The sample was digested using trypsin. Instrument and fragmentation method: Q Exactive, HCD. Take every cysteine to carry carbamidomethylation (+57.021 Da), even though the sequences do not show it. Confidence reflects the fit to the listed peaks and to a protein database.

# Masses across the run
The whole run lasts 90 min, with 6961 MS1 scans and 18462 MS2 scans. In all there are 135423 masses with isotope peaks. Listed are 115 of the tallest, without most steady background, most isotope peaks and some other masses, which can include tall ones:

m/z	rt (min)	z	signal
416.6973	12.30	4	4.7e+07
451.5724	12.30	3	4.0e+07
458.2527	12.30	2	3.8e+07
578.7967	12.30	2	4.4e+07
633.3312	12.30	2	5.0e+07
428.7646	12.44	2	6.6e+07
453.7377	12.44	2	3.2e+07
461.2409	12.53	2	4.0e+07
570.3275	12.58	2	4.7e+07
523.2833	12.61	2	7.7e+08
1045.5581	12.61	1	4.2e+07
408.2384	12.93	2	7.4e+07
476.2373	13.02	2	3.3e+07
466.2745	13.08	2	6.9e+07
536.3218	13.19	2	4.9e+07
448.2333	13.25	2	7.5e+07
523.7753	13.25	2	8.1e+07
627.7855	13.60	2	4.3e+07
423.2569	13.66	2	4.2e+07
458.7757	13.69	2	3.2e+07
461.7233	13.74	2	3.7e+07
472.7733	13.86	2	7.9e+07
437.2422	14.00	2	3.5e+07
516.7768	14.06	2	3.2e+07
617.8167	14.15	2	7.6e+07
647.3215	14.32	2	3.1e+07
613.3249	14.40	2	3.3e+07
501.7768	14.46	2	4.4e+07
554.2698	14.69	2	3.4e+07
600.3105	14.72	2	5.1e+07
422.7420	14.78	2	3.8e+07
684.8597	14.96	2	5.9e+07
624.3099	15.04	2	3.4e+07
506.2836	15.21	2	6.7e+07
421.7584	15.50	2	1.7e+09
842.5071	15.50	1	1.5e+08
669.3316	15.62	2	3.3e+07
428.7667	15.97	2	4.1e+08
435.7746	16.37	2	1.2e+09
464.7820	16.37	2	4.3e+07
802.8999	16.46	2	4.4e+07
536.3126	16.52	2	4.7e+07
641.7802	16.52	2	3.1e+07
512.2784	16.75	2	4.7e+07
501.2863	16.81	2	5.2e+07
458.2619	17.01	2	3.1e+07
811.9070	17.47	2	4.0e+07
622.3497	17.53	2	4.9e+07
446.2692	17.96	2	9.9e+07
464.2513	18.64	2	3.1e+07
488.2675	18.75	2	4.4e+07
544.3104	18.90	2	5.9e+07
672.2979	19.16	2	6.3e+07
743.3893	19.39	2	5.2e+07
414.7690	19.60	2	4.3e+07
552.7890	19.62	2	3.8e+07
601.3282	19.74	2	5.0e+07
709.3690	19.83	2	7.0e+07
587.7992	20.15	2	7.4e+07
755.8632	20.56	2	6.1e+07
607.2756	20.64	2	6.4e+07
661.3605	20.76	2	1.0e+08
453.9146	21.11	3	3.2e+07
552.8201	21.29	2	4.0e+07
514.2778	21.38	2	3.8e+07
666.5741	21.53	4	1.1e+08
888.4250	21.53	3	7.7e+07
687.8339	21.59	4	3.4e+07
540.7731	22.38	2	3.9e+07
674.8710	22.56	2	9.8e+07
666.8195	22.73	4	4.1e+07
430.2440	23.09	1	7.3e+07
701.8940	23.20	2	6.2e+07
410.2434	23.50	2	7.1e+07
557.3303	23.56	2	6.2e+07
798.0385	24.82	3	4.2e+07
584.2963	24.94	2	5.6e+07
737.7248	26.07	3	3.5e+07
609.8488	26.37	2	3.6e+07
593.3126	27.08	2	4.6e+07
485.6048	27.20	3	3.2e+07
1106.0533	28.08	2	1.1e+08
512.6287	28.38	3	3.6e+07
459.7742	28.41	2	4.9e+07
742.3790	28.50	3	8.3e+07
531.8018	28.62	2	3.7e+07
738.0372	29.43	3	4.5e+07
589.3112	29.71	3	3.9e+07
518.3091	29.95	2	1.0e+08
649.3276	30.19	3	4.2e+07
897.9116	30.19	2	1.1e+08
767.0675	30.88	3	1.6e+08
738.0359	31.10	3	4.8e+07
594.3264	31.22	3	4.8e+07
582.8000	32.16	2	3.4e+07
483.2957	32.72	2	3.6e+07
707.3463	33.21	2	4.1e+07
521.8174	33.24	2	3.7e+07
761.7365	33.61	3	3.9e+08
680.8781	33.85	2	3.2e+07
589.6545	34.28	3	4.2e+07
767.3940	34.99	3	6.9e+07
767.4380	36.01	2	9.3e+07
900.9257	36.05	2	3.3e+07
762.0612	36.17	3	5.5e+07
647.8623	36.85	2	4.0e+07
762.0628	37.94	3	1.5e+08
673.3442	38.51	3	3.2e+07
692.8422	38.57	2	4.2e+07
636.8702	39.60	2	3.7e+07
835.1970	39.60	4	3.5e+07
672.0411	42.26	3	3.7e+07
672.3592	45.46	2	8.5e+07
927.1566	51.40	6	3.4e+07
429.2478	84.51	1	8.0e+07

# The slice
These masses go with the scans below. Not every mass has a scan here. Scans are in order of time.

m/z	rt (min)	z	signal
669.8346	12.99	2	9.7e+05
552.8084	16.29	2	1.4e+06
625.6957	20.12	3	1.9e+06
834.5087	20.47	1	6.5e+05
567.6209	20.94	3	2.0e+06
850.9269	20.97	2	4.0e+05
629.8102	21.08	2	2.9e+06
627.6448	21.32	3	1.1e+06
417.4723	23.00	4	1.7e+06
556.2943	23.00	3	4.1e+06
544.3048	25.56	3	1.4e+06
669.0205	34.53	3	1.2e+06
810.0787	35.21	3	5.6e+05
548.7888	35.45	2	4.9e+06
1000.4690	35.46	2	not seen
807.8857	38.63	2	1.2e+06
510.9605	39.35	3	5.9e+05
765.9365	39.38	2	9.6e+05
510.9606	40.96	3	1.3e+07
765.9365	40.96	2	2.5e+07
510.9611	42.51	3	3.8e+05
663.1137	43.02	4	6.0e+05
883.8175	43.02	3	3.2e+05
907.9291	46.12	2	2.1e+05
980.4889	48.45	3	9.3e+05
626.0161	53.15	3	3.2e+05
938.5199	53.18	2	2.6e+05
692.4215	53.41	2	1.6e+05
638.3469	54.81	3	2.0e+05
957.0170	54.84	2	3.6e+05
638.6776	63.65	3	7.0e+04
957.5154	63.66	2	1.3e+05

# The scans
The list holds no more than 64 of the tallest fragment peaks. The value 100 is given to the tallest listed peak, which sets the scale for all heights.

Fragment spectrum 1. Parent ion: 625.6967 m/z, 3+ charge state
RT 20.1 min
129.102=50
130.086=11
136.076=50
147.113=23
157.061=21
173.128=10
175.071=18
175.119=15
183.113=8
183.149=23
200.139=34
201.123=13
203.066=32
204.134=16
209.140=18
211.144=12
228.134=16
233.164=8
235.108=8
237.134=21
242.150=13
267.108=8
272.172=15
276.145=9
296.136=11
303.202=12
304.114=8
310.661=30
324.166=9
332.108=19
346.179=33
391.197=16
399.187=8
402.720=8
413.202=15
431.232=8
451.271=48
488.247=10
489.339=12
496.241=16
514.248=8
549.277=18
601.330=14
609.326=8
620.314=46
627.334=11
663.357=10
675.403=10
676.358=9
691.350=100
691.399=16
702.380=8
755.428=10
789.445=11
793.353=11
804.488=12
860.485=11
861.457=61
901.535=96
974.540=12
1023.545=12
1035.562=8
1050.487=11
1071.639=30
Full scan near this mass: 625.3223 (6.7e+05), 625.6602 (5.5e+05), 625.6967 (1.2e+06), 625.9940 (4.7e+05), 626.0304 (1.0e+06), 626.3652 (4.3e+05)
Proposed sequence: HVSPAGAAIGLPLSDTLKK
Confidence: 0.99
Ions assigned: 129.102 [y1-H2O]; 130.086 [y1-NH3]; 147.113 [y1]; 173.128 [int LS-CO]; 175.071 [int SD-CO]; 183.113 [int LS-H2O]; 183.149 [int LP-CO]; 201.123 [int LS]; 203.066 [int SD]; 209.140 [a2]; 211.144 [int LP]; 237.134 [b2]; 242.150 [int AIG]; 304.114 [int SDT]; 310.661 [b7++]; 324.166 [b3]; 346.179 [b8++]; 402.720 [b9++]; 413.202 [int PLSD]; 431.232 [b10++]; 451.271 [y8++]; 489.339 [y4]; 514.248 [int PLSDT]; 549.277 [b6]; 620.314 [b7]; 627.334 [int PLSDTL]; 663.357 [a8]; 691.350 [b8]; 691.399 [y6]; 804.488 [y7]; 861.457 [b10]; 901.535 [y8]; 974.540 [b11]; 1071.639 [y10]

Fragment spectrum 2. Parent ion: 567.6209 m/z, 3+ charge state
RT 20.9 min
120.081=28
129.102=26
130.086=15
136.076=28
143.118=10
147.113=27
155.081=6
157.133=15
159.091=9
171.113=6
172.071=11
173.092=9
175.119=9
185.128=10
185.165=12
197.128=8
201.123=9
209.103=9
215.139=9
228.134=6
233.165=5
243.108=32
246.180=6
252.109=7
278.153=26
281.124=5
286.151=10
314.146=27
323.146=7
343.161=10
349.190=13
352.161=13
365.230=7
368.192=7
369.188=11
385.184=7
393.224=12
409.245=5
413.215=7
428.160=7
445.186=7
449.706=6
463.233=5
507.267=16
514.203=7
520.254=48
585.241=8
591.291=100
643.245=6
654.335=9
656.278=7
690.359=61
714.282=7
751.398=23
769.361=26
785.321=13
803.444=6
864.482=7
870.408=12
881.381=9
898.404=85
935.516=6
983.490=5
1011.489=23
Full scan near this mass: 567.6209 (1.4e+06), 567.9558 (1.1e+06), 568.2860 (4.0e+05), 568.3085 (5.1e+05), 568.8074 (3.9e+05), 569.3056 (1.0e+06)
Proposed sequence: LAAHNFDEIVAGNAMK
Confidence: 0.99
Ions assigned: 120.081 [F immonium]; 129.102 [y1-H2O]; 130.086 [y1-NH3]; 143.118 [int VA-CO]; 147.113 [y1]; 157.133 [a2]; 171.113 [int VA]; 172.071 [int GN]; 185.128 [b2]; 209.103 [int AH]; 228.134 [int VAG]; 243.108 [int AGN]; 252.109 [int HN]; 278.153 [y2]; 314.146 [int AGNA]; 323.146 [int AHN]; 349.190 [y3]; 365.230 [a4]; 385.184 [b7++]; 393.224 [b4]; 449.706 [b8++]; 463.233 [y4]; 507.267 [b5]; 514.203 [int HNFD]; 520.254 [y5]; 591.291 [y6]; 654.335 [b6]; 690.359 [y7]; 769.361 [b7]; 803.444 [y8]; 870.408 [a8]; 881.381 [b8-NH3]; 898.404 [b8]; 983.490 [a9]; 1011.489 [b9]

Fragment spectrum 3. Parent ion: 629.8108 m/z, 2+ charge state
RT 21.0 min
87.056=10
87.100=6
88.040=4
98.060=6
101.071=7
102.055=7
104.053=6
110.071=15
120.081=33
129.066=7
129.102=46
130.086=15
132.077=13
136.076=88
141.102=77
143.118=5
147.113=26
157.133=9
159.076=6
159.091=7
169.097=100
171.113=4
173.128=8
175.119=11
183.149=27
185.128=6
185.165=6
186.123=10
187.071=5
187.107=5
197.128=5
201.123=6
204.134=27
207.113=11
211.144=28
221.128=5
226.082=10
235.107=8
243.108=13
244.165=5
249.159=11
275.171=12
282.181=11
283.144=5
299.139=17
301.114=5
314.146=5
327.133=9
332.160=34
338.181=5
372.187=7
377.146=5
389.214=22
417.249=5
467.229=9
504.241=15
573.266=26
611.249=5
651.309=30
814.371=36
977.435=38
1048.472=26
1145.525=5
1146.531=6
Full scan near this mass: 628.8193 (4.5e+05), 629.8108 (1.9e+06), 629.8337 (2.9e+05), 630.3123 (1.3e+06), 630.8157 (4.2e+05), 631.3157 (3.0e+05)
Proposed sequence: IPAYYFDNAGK
Confidence: 0.99
Ions assigned: 87.056 [N immonium]; 88.040 [D immonium]; 101.071 [int AG-CO]; 120.081 [F immonium]; 129.066 [int AG]; 129.102 [y1-H2O]; 130.086 [y1-NH3]; 136.076 [Y immonium]; 141.102 [int PA-CO]; 147.113 [y1]; 169.097 [int PA]; 183.149 [a2]; 186.123 [y2-H2O]; 187.107 [y2-NH3]; 204.134 [y2]; 207.113 [int AY-CO]; 211.144 [b2]; 235.107 [int AY]; 243.108 [int NAG]; 275.171 [y3]; 282.181 [b3]; 299.139 [int YY-CO]; 301.114 [int DNA]; 327.133 [int YY]; 332.160 [int PAY]; 372.187 [y4-NH3]; 377.146 [int FDN]; 389.214 [y4]; 504.241 [y5]; 573.266 [y10++]; 651.309 [y6]; 814.371 [y7]; 977.435 [y8]; 1048.472 [y9]; 1145.525 [y10]; 1146.531 [y10 13C]

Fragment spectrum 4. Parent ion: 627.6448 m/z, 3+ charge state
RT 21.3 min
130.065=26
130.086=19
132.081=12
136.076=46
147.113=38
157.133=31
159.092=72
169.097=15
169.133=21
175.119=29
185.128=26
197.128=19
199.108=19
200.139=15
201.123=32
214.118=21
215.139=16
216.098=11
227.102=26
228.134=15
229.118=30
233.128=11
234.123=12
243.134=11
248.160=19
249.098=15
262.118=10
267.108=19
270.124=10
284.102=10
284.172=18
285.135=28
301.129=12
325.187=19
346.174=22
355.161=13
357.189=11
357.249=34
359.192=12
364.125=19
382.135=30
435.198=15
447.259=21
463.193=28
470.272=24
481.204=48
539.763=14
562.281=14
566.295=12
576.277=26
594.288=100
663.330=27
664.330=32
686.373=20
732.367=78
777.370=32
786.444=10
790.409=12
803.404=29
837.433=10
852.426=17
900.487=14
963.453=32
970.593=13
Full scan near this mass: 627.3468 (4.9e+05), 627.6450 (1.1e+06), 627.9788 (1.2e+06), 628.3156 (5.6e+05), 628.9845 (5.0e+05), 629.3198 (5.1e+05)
Proposed sequence: RAEIFDAPEYIEYHK
Confidence: 0.99
Ions assigned: 130.086 [y1-NH3]; 136.076 [Y immonium]; 147.113 [y1]; 284.172 [y2]; 357.189 [b3]; 470.272 [b4]; 539.763 [y8++]; 576.277 [y4]; 732.367 [b6]; 803.404 [b7]; 852.426 [y6]; 963.453 [y7-H2O]

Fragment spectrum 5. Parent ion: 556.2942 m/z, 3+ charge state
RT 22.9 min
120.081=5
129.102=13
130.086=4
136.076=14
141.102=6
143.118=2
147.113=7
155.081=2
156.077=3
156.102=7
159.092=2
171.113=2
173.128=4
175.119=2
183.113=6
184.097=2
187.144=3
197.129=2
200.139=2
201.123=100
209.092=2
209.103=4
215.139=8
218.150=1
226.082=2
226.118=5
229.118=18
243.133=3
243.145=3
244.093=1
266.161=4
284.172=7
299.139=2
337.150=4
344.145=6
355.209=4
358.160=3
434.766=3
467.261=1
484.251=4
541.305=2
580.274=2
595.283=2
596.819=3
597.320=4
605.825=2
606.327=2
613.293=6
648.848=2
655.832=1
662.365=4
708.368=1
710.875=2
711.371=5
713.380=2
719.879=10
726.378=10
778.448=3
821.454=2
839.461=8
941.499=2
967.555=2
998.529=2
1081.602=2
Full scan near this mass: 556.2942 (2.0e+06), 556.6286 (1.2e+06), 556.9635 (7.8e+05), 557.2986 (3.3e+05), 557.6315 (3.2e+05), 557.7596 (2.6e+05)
Proposed sequence: DIDLENKLLEEAHK
Confidence: 0.99
Ions assigned: 129.102 [y1-H2O]; 130.086 [y1-NH3]; 147.113 [y1]; 201.123 [a2]; 209.103 [int AH]; 215.139 [int LE-CO]; 226.082 [int EN-H2O]; 229.118 [b2]; 243.133 [int LE]; 243.145 [int NK]; 244.093 [int EN]; 266.161 [y2-H2O]; 284.172 [y2]; 344.145 [b3]; 355.209 [y3]; 358.160 [int DLE]; 484.251 [y4]; 541.305 [y9++]; 595.283 [y5-H2O]; 596.819 [y10-H2O++]; 597.320 [y10-H2O++ 13C]; 605.825 [y10++]; 606.327 [y10++ 13C]; 613.293 [y5]; 662.365 [y11++]; 708.368 [y6-H2O]; 710.875 [y12-H2O++]; 711.371 [y12-NH3++]; 719.879 [y12++]; 726.378 [y6]; 821.454 [y7-H2O]; 839.461 [y7]; 941.499 [b8]; 967.555 [y8]; 1081.602 [y9]

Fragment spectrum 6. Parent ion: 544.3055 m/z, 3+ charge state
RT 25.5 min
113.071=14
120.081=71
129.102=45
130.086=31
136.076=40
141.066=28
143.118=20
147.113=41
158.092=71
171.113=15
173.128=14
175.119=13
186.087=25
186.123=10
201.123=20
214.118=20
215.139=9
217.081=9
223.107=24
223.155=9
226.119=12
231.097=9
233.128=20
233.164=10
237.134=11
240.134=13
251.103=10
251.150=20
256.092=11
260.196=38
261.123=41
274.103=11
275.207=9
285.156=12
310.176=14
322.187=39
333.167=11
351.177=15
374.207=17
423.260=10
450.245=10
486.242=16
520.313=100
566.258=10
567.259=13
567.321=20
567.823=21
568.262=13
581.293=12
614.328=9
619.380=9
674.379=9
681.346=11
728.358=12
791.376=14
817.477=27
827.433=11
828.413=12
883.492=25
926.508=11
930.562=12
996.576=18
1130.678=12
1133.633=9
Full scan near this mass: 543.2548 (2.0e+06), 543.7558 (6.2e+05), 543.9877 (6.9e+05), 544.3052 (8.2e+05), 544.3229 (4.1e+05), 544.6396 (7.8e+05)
Proposed sequence: NAVNVHLTYVPYLK
Confidence: 0.99
Ions assigned: 129.102 [y1-H2O]; 130.086 [y1-NH3]; 136.076 [Y immonium]; 147.113 [y1]; 158.092 [a2]; 186.087 [b2]; 260.196 [y2]; 285.156 [b3]; 351.177 [int NVH]; 374.207 [int PYL]; 423.260 [y3]; 450.245 [int VNVH]; 520.313 [y4]; 567.321 [y9++]; 567.823 [y9++ 13C]; 619.380 [y5]; 883.492 [y7]; 996.576 [y8]; 1133.633 [y9]

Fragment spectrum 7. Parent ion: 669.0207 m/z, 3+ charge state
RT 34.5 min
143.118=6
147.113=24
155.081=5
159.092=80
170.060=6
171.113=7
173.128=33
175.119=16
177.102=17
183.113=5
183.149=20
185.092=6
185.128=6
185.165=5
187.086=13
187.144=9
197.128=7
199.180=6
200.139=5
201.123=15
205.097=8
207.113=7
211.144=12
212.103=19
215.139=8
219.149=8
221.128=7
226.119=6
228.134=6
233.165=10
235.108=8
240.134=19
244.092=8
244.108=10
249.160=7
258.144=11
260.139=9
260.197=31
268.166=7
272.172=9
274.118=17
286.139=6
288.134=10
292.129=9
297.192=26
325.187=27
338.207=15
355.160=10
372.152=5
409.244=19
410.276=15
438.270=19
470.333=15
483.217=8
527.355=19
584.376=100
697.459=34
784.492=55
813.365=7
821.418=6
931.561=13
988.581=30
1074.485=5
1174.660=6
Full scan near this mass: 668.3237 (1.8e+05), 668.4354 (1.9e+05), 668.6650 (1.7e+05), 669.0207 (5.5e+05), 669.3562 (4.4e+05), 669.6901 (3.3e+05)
Proposed sequence: EKDQQTTWGFSLGGPIIK
Confidence: 0.99
Ions assigned: 143.118 [int LG-CO]; 147.113 [y1]; 155.081 [int GP]; 159.092 [W immonium]; 171.113 [int LG]; 173.128 [int SL-CO]; 177.102 [int GF-CO]; 183.113 [int SL-H2O]; 183.149 [int PI-CO]; 187.144 [y3++]; 201.123 [int SL]; 205.097 [int GF]; 207.113 [int FS-CO]; 211.144 [int PI]; 212.103 [int GGP]; 228.134 [int LGG]; 235.108 [int FS]; 240.134 [b2-H2O]; 244.092 [int DQ]; 244.108 [int WG]; 258.144 [b2]; 260.139 [int TW-CO]; 260.197 [y2]; 268.166 [int GPI]; 274.118 [int GFS-H2O]; 288.134 [int TW]; 292.129 [int GFS]; 325.187 [int LGGP]; 355.160 [b3-H2O]; 372.152 [int DQQ]; 470.333 [y4]; 483.217 [b4-H2O]; 527.355 [y5]; 584.376 [y6]; 697.459 [y7]; 784.492 [y8]; 813.365 [b7-H2O]; 931.561 [y9]; 988.581 [y10]; 1074.485 [b9]; 1174.660 [y11]

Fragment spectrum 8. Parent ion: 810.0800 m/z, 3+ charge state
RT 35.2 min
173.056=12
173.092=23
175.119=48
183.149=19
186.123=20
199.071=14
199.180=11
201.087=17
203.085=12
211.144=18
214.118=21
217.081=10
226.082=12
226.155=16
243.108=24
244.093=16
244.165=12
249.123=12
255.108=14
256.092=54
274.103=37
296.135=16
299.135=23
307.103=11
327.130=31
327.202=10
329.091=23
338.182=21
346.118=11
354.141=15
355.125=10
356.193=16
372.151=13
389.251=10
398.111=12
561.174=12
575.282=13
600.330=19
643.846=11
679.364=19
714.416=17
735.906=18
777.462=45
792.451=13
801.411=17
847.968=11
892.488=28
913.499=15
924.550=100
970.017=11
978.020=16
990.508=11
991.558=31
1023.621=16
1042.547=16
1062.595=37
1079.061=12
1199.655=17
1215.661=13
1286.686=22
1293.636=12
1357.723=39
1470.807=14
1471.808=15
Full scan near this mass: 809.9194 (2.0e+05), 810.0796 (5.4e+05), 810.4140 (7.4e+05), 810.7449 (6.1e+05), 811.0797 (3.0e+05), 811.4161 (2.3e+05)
Proposed sequence: GDTAEENQLIASHAVDFQLTIR
Confidence: 0.99
Ions assigned: 173.056 [b2]; 173.092 [int TA]; 175.119 [y1]; 186.123 [y3-H2O++]; 199.071 [int DT-H2O]; 201.087 [int AE]; 217.081 [int DT]; 226.082 [int EN-H2O]; 243.108 [int NQ]; 244.093 [int EN]; 256.092 [b3-H2O]; 274.103 [b3]; 296.135 [int ASH]; 327.130 [b4-H2O]; 354.141 [int ENQ-H2O]; 356.193 [int NQL]; 372.151 [int ENQ]; 389.251 [y3]; 600.330 [y10++]; 643.846 [y11++]; 679.364 [y12++]; 735.906 [y13++]; 777.462 [y6]; 792.451 [y14++]; 847.968 [y15-NH3++]; 892.488 [y7]; 913.499 [y16++]; 978.020 [y17++]; 991.558 [y8]; 1042.547 [y18++]; 1062.595 [y9]; 1199.655 [y10]; 1286.686 [y11]; 1357.723 [y12]; 1470.807 [y13]; 1471.808 [y13 13C]

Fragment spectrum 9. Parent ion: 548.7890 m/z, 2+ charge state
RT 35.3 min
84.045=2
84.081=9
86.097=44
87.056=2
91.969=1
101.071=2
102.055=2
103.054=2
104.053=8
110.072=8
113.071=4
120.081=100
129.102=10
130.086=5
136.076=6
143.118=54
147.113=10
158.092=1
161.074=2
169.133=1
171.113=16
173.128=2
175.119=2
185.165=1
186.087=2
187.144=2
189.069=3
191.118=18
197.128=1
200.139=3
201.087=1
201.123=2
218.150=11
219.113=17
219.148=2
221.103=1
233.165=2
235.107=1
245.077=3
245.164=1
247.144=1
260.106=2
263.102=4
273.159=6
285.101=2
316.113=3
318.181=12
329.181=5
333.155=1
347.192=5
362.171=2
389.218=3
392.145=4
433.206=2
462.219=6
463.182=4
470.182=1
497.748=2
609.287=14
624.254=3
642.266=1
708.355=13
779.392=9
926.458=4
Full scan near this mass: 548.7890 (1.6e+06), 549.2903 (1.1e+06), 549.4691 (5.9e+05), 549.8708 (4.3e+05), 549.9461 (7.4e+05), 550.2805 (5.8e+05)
Proposed sequence: GIFAVFDEAK
Confidence: 0.99
Ions assigned: 84.045 [E-H2O immonium]; 84.081 [K-NH3 immonium]; 86.097 [L/I immonium]; 102.055 [E immonium]; 120.081 [F immonium]; 129.102 [y1-H2O]; 130.086 [y1-NH3]; 143.118 [a2]; 147.113 [y1]; 171.113 [b2]; 191.118 [int FA-CO]; 200.139 [y2-H2O]; 201.087 [int EA]; 201.123 [y2-NH3]; 218.150 [y2]; 219.113 [int FA]; 219.148 [int VF-CO]; 235.107 [int FD-CO]; 245.077 [int DE]; 247.144 [int VF]; 263.102 [int FD]; 316.113 [int DEA]; 318.181 [b3]; 329.181 [y3-H2O]; 347.192 [y3]; 362.171 [int VFD]; 389.218 [b4]; 392.145 [int FDE]; 433.206 [int AVFD]; 462.219 [y4]; 463.182 [int FDEA]; 609.287 [y5]; 708.355 [y6]; 779.392 [y7]; 926.458 [y8]

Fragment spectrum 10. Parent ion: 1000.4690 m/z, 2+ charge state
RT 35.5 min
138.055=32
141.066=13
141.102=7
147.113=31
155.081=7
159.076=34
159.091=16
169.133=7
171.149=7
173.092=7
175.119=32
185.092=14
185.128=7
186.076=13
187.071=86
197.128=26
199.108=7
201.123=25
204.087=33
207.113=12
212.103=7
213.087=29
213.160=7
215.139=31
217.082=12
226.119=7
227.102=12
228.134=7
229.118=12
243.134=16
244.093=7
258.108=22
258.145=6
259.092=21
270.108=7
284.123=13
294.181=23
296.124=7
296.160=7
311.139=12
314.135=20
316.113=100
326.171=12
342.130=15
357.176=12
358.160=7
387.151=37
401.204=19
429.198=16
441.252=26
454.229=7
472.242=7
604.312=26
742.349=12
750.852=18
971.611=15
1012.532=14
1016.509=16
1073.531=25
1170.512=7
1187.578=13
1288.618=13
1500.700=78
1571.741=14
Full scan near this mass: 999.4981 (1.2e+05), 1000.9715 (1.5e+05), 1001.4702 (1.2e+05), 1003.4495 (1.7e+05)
Proposed sequence: GEEIAPDTNGPESVYFFK
Confidence: 0.99
Ions assigned: 147.113 [y1]; 155.081 [int GP]; 159.076 [a2]; 185.092 [int PD-CO]; 185.128 [int IA]; 187.071 [b2]; 199.108 [int PE-CO]; 213.087 [int PD]; 215.139 [int EI-CO]; 217.082 [int DT]; 227.102 [int PE]; 243.134 [int EI]; 259.092 [int EE]; 284.123 [int APD]; 294.181 [y2]; 296.124 [int PDT-H2O]; 311.139 [int YF]; 314.135 [int PDT]; 316.113 [b3]; 401.204 [a4]; 429.198 [b4]; 441.252 [y3]; 604.312 [y4]; 750.852 [y13++]; 1016.509 [y8]; 1073.531 [y9]; 1187.578 [y10]; 1288.618 [y11]; 1500.700 [y13]; 1571.741 [y14]

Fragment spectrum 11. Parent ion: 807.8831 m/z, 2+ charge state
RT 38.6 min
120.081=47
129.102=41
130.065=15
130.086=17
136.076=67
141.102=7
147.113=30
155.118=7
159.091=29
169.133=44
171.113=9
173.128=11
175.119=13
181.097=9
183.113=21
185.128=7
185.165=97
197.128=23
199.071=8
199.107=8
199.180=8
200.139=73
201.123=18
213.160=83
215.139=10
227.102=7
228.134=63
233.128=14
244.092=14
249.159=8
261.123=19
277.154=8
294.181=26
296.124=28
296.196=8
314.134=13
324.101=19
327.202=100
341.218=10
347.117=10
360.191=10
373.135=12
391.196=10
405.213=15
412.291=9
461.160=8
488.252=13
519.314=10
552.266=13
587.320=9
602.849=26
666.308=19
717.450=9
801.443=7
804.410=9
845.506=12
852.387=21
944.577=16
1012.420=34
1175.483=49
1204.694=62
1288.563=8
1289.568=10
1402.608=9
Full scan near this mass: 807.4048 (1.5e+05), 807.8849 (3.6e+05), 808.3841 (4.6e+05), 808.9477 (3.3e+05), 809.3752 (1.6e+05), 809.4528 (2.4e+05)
Proposed sequence: VLNIYCWNEEFK
Confidence: 0.99
Ions assigned: 120.081 [F immonium]; 129.102 [y1-H2O]; 130.086 [y1-NH3]; 136.076 [Y immonium]; 147.113 [y1]; 159.091 [W immonium]; 185.165 [a2]; 200.139 [int LN-CO]; 213.160 [b2]; 228.134 [int LN]; 244.092 [int NE]; 277.154 [y2-NH3]; 294.181 [y2]; 324.101 [int YC]; 327.202 [b3]; 341.218 [int LNI]; 347.117 [int CW]; 373.135 [int NEE]; 391.196 [int NIY]; 405.213 [y3-H2O]; 461.160 [int CWN]; 552.266 [y4]; 666.308 [y5]; 852.387 [y6]; 1012.420 [y7]; 1175.483 [y8]; 1288.563 [y9]; 1289.568 [y9 13C]; 1402.608 [y10]

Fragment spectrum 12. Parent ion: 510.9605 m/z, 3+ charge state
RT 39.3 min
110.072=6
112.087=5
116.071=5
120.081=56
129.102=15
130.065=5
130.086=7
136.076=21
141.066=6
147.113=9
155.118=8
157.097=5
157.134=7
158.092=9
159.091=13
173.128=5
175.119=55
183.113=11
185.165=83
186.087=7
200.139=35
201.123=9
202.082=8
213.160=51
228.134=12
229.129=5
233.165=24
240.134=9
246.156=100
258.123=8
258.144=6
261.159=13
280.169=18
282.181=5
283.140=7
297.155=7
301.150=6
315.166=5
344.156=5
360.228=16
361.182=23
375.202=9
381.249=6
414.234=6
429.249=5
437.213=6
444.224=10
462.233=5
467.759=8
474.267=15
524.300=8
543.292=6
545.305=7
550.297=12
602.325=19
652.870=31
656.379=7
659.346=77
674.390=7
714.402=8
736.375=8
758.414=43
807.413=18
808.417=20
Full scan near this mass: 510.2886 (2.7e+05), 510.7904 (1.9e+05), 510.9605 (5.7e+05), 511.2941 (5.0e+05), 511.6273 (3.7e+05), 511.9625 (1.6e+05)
Proposed sequence: LVFLNSVVGGAIDAR
Confidence: 0.99
Ions assigned: 112.087 [R-NH3 immonium]; 120.081 [F immonium]; 129.102 [int VG-CO]; 157.097 [int VG]; 158.092 [y1-NH3]; 175.119 [y1]; 185.165 [a2]; 186.087 [int GGA]; 200.139 [int LN-CO]; 202.082 [int NS]; 213.160 [b2]; 228.134 [int LN]; 229.129 [y2-NH3]; 233.165 [int FL-CO]; 246.156 [y2]; 261.159 [int FL]; 283.140 [int NSV-H2O]; 297.155 [int LNS-H2O]; 301.150 [int NSV]; 315.166 [int LNS]; 344.156 [y3-NH3]; 360.228 [b3]; 361.182 [y3]; 375.202 [int FLN]; 414.234 [int LNSV]; 429.249 [y9++]; 462.233 [int FLNS]; 474.267 [y4]; 545.305 [y5]; 602.325 [y6]; 656.379 [b6-H2O]; 659.346 [y7]; 674.390 [b6]; 758.414 [y8]

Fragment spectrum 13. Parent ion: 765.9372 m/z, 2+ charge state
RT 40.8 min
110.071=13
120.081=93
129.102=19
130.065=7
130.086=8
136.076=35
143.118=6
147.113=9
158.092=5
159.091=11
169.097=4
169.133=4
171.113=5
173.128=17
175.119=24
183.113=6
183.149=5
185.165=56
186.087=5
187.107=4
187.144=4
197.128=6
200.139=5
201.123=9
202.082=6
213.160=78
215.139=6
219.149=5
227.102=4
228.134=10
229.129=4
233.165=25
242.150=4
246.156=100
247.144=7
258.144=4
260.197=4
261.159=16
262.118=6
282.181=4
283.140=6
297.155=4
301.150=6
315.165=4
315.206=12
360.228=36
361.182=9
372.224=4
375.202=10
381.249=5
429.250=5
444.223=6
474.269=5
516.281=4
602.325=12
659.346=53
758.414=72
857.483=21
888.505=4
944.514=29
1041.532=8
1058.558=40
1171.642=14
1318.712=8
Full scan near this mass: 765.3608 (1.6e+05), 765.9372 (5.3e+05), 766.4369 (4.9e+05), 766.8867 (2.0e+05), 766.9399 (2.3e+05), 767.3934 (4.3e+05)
Same neutral mass as scan 12, in a different charge state. Recurring here: that scan's y1, y2, y3, y4, y6, y7, y8 and y9++.
Proposed sequence: LVFLNSVVGGAIDAR
Confidence: 0.99
Ions assigned: 120.081 [F immonium]; 158.092 [y1-NH3]; 169.097 [int SV-H2O]; 175.119 [y1]; 185.165 [a2]; 186.087 [int GGA]; 187.107 [int SV]; 200.139 [int LN-CO]; 202.082 [int NS]; 213.160 [b2]; 219.149 [int VF-CO]; 228.134 [int LN]; 229.129 [y2-NH3]; 233.165 [int FL-CO]; 242.150 [int GAI]; 246.156 [y2]; 247.144 [int VF]; 261.159 [int FL]; 283.140 [int NSV-H2O]; 297.155 [int LNS-H2O]; 301.150 [int NSV]; 315.165 [int LNS]; 360.228 [b3]; 361.182 [y3]; 375.202 [int FLN]; 429.250 [y9++]; 474.269 [y4]; 602.325 [y6]; 659.346 [y7]; 758.414 [y8]; 857.483 [y9]; 944.514 [y10]; 1041.532 [y11-NH3]; 1058.558 [y11]; 1171.642 [y12]; 1318.712 [y13]

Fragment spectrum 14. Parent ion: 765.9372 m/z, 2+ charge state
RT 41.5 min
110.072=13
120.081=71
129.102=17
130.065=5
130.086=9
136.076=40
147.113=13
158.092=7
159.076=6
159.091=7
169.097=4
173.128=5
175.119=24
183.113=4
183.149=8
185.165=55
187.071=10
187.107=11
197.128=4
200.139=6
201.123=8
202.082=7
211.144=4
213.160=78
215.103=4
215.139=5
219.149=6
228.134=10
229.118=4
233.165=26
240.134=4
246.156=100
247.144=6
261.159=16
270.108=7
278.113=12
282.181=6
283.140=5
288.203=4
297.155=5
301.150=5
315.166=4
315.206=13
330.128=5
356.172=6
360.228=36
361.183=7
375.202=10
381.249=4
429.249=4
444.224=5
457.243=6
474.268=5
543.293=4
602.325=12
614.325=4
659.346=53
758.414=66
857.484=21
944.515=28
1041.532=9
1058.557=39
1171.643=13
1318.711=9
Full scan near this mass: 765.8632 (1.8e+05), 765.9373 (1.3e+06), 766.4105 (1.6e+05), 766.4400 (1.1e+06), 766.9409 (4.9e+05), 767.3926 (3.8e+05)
The same precursor as scan 13. Recurring here: that scan's y7, y8, y9, y9++, y10, y11, y12 and y13.
Proposed sequence: LVFLNSVVGGAIDAR
Confidence: 0.99
Ions assigned: 120.081 [F immonium]; 158.092 [y1-NH3]; 159.076 [int DA-CO]; 169.097 [int SV-H2O]; 175.119 [y1]; 185.165 [a2]; 187.071 [int DA]; 187.107 [int SV]; 200.139 [int LN-CO]; 201.123 [int ID-CO]; 202.082 [int NS]; 213.160 [b2]; 219.149 [int VF-CO]; 228.134 [int LN]; 229.118 [int ID]; 233.165 [int FL-CO]; 246.156 [y2]; 247.144 [int VF]; 261.159 [int FL]; 283.140 [int NSV-H2O]; 297.155 [int LNS-H2O]; 301.150 [int NSV]; 315.166 [int LNS]; 360.228 [b3]; 361.183 [y3]; 375.202 [int FLN]; 429.249 [y9++]; 457.243 [y4-NH3]; 474.268 [y4]; 602.325 [y6]; 659.346 [y7]; 758.414 [y8]; 857.484 [y9]; 944.515 [y10]; 1041.532 [y11-NH3]; 1058.557 [y11]; 1171.643 [y12]; 1318.711 [y13]

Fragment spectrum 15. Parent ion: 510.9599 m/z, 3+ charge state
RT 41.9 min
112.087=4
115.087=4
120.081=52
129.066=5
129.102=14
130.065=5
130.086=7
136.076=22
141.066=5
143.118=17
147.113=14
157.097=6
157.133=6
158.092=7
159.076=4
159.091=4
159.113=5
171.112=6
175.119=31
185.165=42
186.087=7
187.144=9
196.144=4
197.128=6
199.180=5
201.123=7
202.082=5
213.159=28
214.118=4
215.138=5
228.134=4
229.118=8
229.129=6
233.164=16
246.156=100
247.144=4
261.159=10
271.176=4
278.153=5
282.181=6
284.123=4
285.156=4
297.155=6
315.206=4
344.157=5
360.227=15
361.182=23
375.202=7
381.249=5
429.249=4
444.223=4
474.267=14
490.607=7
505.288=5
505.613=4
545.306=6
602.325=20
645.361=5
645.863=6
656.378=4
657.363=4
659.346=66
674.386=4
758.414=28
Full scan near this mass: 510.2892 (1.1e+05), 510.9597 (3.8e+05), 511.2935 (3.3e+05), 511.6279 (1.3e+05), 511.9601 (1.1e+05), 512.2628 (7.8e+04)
The same precursor as scan 12, but 3 min later. The peaks in common include scan 12's y2, y3, y4, y5, y6, y7, y8 and y9++.
Proposed sequence: LVFLNSVVGGAIDAR
Confidence: 0.99
Ions assigned: 112.087 [R-NH3 immonium]; 120.081 [F immonium]; 129.066 [int GA]; 129.102 [int VG-CO]; 157.097 [int VG]; 158.092 [y1-NH3]; 175.119 [y1]; 185.165 [a2]; 186.087 [int GGA]; 201.123 [int ID-CO]; 202.082 [int NS]; 213.159 [b2]; 214.118 [int VGG]; 228.134 [int LN]; 229.118 [int ID]; 229.129 [y2-NH3]; 233.164 [int FL-CO]; 246.156 [y2]; 247.144 [int VF]; 261.159 [int FL]; 285.156 [int VGGA]; 344.157 [y3-NH3]; 360.227 [b3]; 361.182 [y3]; 375.202 [int FLN]; 429.249 [y9++]; 474.267 [y4]; 505.288 [precursor-NH3+++]; 545.306 [y5]; 602.325 [y6]; 656.378 [b6-H2O]; 657.363 [b6-NH3]; 659.346 [y7]; 674.386 [b6]; 758.414 [y8]

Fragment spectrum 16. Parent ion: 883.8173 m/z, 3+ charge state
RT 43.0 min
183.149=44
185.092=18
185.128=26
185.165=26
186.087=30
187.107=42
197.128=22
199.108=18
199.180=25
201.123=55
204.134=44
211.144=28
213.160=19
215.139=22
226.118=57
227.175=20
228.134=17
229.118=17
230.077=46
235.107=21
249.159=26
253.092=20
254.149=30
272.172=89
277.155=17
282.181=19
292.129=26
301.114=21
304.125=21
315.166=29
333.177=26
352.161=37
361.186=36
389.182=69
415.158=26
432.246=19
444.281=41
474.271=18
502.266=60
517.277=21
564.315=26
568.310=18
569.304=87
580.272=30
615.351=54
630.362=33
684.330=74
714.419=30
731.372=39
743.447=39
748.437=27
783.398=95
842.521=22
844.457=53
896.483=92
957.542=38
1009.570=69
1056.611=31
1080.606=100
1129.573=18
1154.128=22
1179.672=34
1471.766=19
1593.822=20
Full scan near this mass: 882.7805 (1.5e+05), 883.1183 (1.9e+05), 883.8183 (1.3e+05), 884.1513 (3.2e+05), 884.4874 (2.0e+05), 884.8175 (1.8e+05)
Proposed sequence: DVKPGAYILVNDGQVALLVDHVEGK
Confidence: 0.99
Ions assigned: 185.128 [int AL]; 185.165 [int LV-CO]; 186.087 [int GQ]; 187.107 [a2]; 199.180 [int IL-CO]; 201.123 [int VE-CO]; 204.134 [y2]; 213.160 [int LV]; 226.118 [int PGA]; 227.175 [int IL]; 228.134 [int QV]; 229.118 [int VE]; 230.077 [int ND]; 235.107 [int AY]; 249.159 [int YI-CO]; 253.092 [int DH]; 277.155 [int YI]; 292.129 [int GAY]; 301.114 [int DGQ]; 315.166 [y3-H2O]; 333.177 [y3]; 352.161 [int VDH]; 389.182 [int PGAY]; 415.158 [int NDGQ]; 432.246 [y4]; 502.266 [int PGAYI]; 568.310 [b6]; 569.304 [y5]; 615.351 [int PGAYIL]; 684.330 [y6]; 731.372 [b7]; 783.398 [y7]; 844.457 [b8]; 896.483 [y8]; 957.542 [b9]; 1009.570 [y9]; 1056.611 [b10]; 1080.606 [y10]; 1154.128 [y22++]; 1179.672 [y11]; 1593.822 [y15]

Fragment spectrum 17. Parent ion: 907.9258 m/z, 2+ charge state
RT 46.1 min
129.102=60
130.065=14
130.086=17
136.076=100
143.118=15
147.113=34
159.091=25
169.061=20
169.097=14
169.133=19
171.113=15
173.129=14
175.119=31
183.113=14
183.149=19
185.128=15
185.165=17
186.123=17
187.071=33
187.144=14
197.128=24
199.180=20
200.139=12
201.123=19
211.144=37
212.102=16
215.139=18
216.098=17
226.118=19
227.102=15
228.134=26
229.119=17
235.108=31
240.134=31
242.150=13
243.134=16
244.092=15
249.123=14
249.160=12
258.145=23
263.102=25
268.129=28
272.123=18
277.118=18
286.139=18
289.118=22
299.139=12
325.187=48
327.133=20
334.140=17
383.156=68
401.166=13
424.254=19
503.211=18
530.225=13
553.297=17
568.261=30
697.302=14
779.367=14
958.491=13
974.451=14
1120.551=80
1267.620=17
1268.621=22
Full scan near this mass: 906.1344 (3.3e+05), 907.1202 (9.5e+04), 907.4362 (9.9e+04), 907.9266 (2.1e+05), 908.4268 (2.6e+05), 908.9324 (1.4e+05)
Proposed sequence: EGVDFFPLNVEYEEK
Confidence: 0.99
Ions assigned: 129.102 [y1-H2O]; 130.086 [y1-NH3]; 136.076 [Y immonium]; 147.113 [y1]; 169.061 [b2-H2O]; 187.071 [b2]; 258.145 [a3]; 268.129 [b3-H2O]; 272.123 [int GVD]; 286.139 [b3]; 325.187 [int PLN]; 383.156 [b4-H2O]; 401.166 [b4]; 424.254 [int PLNV]; 530.225 [b5-H2O]; 553.297 [int PLNVE]; 568.261 [y4]; 697.302 [y5]; 1120.551 [y9]; 1267.620 [y10]; 1268.621 [y10 13C]

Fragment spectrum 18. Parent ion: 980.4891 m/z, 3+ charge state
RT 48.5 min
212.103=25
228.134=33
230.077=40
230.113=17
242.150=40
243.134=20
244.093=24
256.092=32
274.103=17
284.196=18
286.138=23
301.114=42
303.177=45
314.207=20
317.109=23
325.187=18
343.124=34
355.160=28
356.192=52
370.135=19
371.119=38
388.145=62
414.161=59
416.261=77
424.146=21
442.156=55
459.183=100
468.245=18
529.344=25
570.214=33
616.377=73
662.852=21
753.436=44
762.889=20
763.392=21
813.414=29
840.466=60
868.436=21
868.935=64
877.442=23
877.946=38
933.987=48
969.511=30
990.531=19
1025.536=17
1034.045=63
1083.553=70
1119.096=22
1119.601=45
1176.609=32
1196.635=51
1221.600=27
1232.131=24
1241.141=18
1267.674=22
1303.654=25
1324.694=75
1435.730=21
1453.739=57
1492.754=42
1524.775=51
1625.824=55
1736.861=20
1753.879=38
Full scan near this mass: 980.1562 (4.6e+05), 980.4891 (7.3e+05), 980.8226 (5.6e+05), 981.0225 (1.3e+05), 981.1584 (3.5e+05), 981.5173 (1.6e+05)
Proposed sequence: ASDNAQDGISLIQTAEGALNESHSILQR via the M+1 peak
Confidence: 0.85
Next best: ASDNAQ[Deamidated]DGISLIQTAEGALNESHSILQR 0.10
The extra dalton could be deamidation or an isotope peak.
Ions assigned (first sequence): 212.103 [int QT-H2O]; 228.134 [int LN]; 230.077 [int DN]; 230.113 [int QT]; 242.150 [int IQ]; 244.093 [int QD]; 256.092 [b3-H2O]; 274.103 [b3]; 286.138 [int DGI]; 301.114 [int DNA]; 303.177 [y2]; 314.207 [int ISL]; 317.109 [int SDN]; 356.192 [int GALN]; 370.135 [b4-H2O]; 371.119 [b4-NH3]; 388.145 [b4]; 416.261 [y3]; 442.156 [b5-NH3]; 459.183 [b5]; 529.344 [y4]; 570.214 [b6-NH3]; 616.377 [y5]; 662.852 [y12++]; 753.436 [y6]; 762.889 [y14++]; 763.392 [y14++ 13C]; 813.414 [y15++]; 840.466 [y7]; 868.436 [y16-H2O++]; 868.935 [y16-NH3++]; 877.442 [y16++]; 877.946 [y16++ 13C]; 933.987 [y17++]; 969.511 [y8]; 990.531 [y18++]; 1025.536 [y19-NH3++]; 1034.045 [y19++]; 1083.553 [y9]; 1119.096 [y21++]; 1119.601 [y21++ 13C]; 1176.609 [y22++]; 1196.635 [y10]; 1232.131 [y23-NH3++]; 1267.674 [y11]; 1324.694 [y12]; 1435.730 [y13-H2O]; 1453.739 [y13]; 1524.775 [y14]; 1625.824 [y15]; 1736.861 [y16-NH3]; 1753.879 [y16]

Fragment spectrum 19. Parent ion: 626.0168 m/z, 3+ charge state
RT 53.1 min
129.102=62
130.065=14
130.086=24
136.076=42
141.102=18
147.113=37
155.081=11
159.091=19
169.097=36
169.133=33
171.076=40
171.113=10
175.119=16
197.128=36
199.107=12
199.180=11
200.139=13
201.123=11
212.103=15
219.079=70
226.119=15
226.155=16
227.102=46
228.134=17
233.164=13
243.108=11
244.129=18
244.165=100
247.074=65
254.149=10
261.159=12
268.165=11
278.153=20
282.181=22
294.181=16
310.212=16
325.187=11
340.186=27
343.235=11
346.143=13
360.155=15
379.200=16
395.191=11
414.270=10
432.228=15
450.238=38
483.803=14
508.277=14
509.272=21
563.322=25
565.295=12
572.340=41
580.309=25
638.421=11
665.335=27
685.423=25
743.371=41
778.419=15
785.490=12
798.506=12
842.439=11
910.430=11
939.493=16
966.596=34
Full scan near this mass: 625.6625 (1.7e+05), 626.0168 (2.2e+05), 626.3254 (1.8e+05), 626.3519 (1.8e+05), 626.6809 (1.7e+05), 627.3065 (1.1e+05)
Proposed sequence: DMVGPAPELPALLGTAVPK
Confidence: 0.99
Ions assigned: 129.102 [y1-H2O]; 130.086 [y1-NH3]; 147.113 [y1]; 219.079 [a2]; 226.119 [int GPA]; 226.155 [y2-H2O]; 244.165 [y2]; 247.074 [b2]; 254.149 [int VGP]; 268.165 [int AVP]; 282.181 [int LPA]; 325.187 [int VGPA]; 340.186 [int PEL]; 343.235 [y3]; 346.143 [b3]; 395.191 [int PAPE]; 414.270 [y4]; 483.803 [y10++]; 508.277 [int PAPEL]; 572.340 [y6]; 685.423 [y7]; 798.506 [y8]; 910.430 [b9]; 966.596 [y10]

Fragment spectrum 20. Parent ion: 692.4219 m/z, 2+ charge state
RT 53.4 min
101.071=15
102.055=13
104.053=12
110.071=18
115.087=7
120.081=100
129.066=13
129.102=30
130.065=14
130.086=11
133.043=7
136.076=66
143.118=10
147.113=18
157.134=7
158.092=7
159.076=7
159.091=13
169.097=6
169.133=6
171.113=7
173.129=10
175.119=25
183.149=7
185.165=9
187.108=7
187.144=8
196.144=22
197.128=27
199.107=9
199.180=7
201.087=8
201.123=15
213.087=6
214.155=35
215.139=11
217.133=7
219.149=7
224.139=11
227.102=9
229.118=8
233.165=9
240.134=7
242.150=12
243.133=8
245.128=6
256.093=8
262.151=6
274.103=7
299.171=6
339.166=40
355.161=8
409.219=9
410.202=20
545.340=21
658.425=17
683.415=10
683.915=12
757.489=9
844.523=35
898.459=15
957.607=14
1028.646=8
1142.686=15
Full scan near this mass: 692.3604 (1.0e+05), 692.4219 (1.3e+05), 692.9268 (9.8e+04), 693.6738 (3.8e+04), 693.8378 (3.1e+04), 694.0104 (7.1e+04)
Proposed sequence: none found

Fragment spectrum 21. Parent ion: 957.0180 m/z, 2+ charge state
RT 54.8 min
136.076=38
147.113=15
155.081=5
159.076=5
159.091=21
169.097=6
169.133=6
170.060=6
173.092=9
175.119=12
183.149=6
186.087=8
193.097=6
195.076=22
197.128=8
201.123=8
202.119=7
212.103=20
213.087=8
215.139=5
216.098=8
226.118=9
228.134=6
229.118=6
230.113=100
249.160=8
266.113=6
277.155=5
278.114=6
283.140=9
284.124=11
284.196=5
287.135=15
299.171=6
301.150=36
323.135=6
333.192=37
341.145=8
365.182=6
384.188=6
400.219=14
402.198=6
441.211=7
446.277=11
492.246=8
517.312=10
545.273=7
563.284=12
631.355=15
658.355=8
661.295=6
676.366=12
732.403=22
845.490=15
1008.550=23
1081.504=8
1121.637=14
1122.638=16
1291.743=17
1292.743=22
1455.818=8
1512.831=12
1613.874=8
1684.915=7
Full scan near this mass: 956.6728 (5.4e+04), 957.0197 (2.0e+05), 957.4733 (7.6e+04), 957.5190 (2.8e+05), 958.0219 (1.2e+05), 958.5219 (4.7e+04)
Proposed sequence: TQATGYGLLYLTNALWK
Confidence: 0.99
Ions assigned: 136.076 [Y immonium]; 147.113 [y1]; 155.081 [int AT-H2O]; 159.076 [int TG]; 159.091 [W immonium]; 173.092 [int AT]; 186.087 [int NA]; 197.128 [int LT-H2O]; 202.119 [a2]; 212.103 [b2-H2O]; 213.087 [b2-NH3]; 215.139 [int LT]; 216.098 [int TN]; 230.113 [b2]; 249.160 [int LY-CO]; 277.155 [int LY]; 278.114 [int GYG]; 283.140 [b3-H2O]; 284.124 [b3-NH3]; 284.196 [int GLL]; 287.135 [int TNA]; 299.171 [int NAL]; 301.150 [b3]; 333.192 [y2]; 384.188 [b4-H2O]; 400.219 [int LTNA]; 402.198 [b4]; 441.211 [b5-H2O]; 446.277 [y3]; 492.246 [int YLTN]; 517.312 [y4]; 631.355 [y5]; 661.295 [b7-H2O]; 732.403 [y6]; 845.490 [y7]; 1008.550 [y8]; 1121.637 [y9]; 1122.638 [y9 13C]; 1291.743 [y11]; 1292.743 [y11 13C]

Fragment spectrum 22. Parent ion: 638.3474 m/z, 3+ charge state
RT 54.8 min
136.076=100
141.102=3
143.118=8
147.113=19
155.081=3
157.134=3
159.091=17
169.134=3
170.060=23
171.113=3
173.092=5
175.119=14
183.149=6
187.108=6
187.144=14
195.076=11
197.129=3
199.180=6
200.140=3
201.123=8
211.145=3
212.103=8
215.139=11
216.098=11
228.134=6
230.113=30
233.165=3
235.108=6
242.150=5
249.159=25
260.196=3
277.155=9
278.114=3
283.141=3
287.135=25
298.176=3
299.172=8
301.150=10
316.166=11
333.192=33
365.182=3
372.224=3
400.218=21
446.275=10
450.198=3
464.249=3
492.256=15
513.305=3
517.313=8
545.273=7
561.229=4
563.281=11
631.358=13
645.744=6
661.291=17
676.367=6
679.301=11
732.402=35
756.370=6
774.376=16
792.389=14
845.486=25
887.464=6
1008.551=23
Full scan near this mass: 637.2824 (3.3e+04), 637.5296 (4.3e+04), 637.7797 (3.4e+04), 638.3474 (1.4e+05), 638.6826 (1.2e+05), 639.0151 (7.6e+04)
The same neutral mass as scan 21, in a different charge state and at about the same time. The peaks in common include that scan's y1, y2, y3, y4, y5, y6, y7 and y8.
Proposed sequence: TQATGYGLLYLTNALWK
Confidence: 0.99
Ions assigned: 136.076 [Y immonium]; 143.118 [int GL-CO]; 147.113 [y1]; 155.081 [int AT-H2O]; 159.091 [W immonium]; 171.113 [int GL]; 173.092 [int AT]; 187.144 [int LT-CO]; 197.129 [int LT-H2O]; 212.103 [b2-H2O]; 215.139 [int LT]; 216.098 [int TN]; 230.113 [b2]; 249.159 [int LY-CO]; 277.155 [int LY]; 278.114 [int GYG]; 283.141 [b3-H2O]; 287.135 [int TNA]; 299.172 [int NAL]; 301.150 [b3]; 316.166 [y2-NH3]; 333.192 [y2]; 400.218 [int LTNA]; 446.275 [y3]; 517.313 [y4]; 631.358 [y5]; 661.291 [b7-H2O]; 679.301 [b7]; 732.402 [y6]; 774.376 [b8-H2O]; 792.389 [b8]; 845.486 [y7]; 887.464 [b9-H2O]; 1008.551 [y8]

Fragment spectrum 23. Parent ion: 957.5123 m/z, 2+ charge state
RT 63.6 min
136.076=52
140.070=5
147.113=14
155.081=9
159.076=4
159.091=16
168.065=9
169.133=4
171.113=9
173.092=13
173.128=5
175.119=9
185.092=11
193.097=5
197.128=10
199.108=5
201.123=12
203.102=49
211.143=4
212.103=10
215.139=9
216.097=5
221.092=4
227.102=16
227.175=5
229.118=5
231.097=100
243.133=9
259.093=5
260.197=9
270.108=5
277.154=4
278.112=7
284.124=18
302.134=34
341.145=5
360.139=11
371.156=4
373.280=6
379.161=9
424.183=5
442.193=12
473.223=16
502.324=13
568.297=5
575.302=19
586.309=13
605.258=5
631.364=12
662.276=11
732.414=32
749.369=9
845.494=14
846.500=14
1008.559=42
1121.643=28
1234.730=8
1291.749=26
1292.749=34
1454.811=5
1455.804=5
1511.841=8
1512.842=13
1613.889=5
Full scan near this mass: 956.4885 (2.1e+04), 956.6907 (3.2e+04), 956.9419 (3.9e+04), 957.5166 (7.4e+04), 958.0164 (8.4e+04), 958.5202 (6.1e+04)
Against scan 21, this peptide measures about 0.99 Da heavier. The peaks in common include that scan's y1, y5, y6, y7, y8, y9 and y11. Moved by the same mass: that scan's b2 to 231.097, b3 to 302.134.
Proposed sequence: TQ[Deamidated]ATGYGLLYLTNALWK
Confidence: 0.98
Ions assigned: 136.076 [Y immonium]; 147.113 [y1]; 155.081 [int AT-H2O]; 159.076 [int TG]; 159.091 [W immonium]; 171.113 [int GL]; 173.092 [int AT]; 193.097 [int GY-CO]; 197.128 [int LT-H2O]; 203.102 [a2]; 215.139 [int LT]; 216.097 [int TN]; 221.092 [int GY]; 227.175 [int LL]; 231.097 [b2]; 277.154 [int LY]; 284.124 [b3-H2O]; 302.134 [b3]; 379.161 [int TGYG]; 442.193 [b5-H2O]; 605.258 [b6-H2O]; 631.364 [y5]; 662.276 [b7-H2O]; 732.414 [y6]; 845.494 [y7]; 846.500 [y7 13C]; 1008.559 [y8]; 1121.643 [y9]; 1234.730 [y10]; 1291.749 [y11]; 1292.749 [y11 13C]; 1454.811 [y12]; 1455.804 [y12 13C]; 1511.841 [y13]; 1512.842 [y13 13C]

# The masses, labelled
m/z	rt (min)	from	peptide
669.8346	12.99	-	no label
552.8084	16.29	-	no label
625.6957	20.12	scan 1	HVSPAGAAIGLPLSDTLKK
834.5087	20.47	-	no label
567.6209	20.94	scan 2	LAAHNFDEIVAGNAMK
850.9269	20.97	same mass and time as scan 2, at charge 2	LAAHNFDEIVAGNAMK
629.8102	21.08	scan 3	IPAYYFDNAGK
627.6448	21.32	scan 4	RAEIFDAPEYIEYHK
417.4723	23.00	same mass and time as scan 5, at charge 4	DIDLENKLLEEAHK
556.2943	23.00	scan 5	DIDLENKLLEEAHK
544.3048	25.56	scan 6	NAVNVHLTYVPYLK
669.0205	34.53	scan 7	EKDQQTTWGFSLGGPIIK
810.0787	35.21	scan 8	GDTAEENQLIASHAVDFQLTIR
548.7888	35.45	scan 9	GIFAVFDEAK
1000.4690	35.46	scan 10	GEEIAPDTNGPESVYFFK
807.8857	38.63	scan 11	VLNIYCWNEEFK
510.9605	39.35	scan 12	LVFLNSVVGGAIDAR
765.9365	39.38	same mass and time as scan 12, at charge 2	LVFLNSVVGGAIDAR
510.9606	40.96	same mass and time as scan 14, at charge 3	LVFLNSVVGGAIDAR
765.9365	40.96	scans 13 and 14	LVFLNSVVGGAIDAR
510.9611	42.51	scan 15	LVFLNSVVGGAIDAR
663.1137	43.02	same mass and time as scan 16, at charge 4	DVKPGAYILVNDGQVALLVDHVEGK
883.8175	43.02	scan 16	DVKPGAYILVNDGQVALLVDHVEGK
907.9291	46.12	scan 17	EGVDFFPLNVEYEEK
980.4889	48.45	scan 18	ASDNAQDGISLIQTAEGALNESHSILQR via the M+1 peak
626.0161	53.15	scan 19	DMVGPAPELPALLGTAVPK
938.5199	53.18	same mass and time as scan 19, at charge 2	DMVGPAPELPALLGTAVPK
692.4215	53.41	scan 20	no label
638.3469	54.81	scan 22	TQATGYGLLYLTNALWK
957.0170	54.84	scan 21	TQATGYGLLYLTNALWK
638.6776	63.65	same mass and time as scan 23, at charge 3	TQ[Deamidated]ATGYGLLYLTNALWK
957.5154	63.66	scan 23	TQ[Deamidated]ATGYGLLYLTNALWK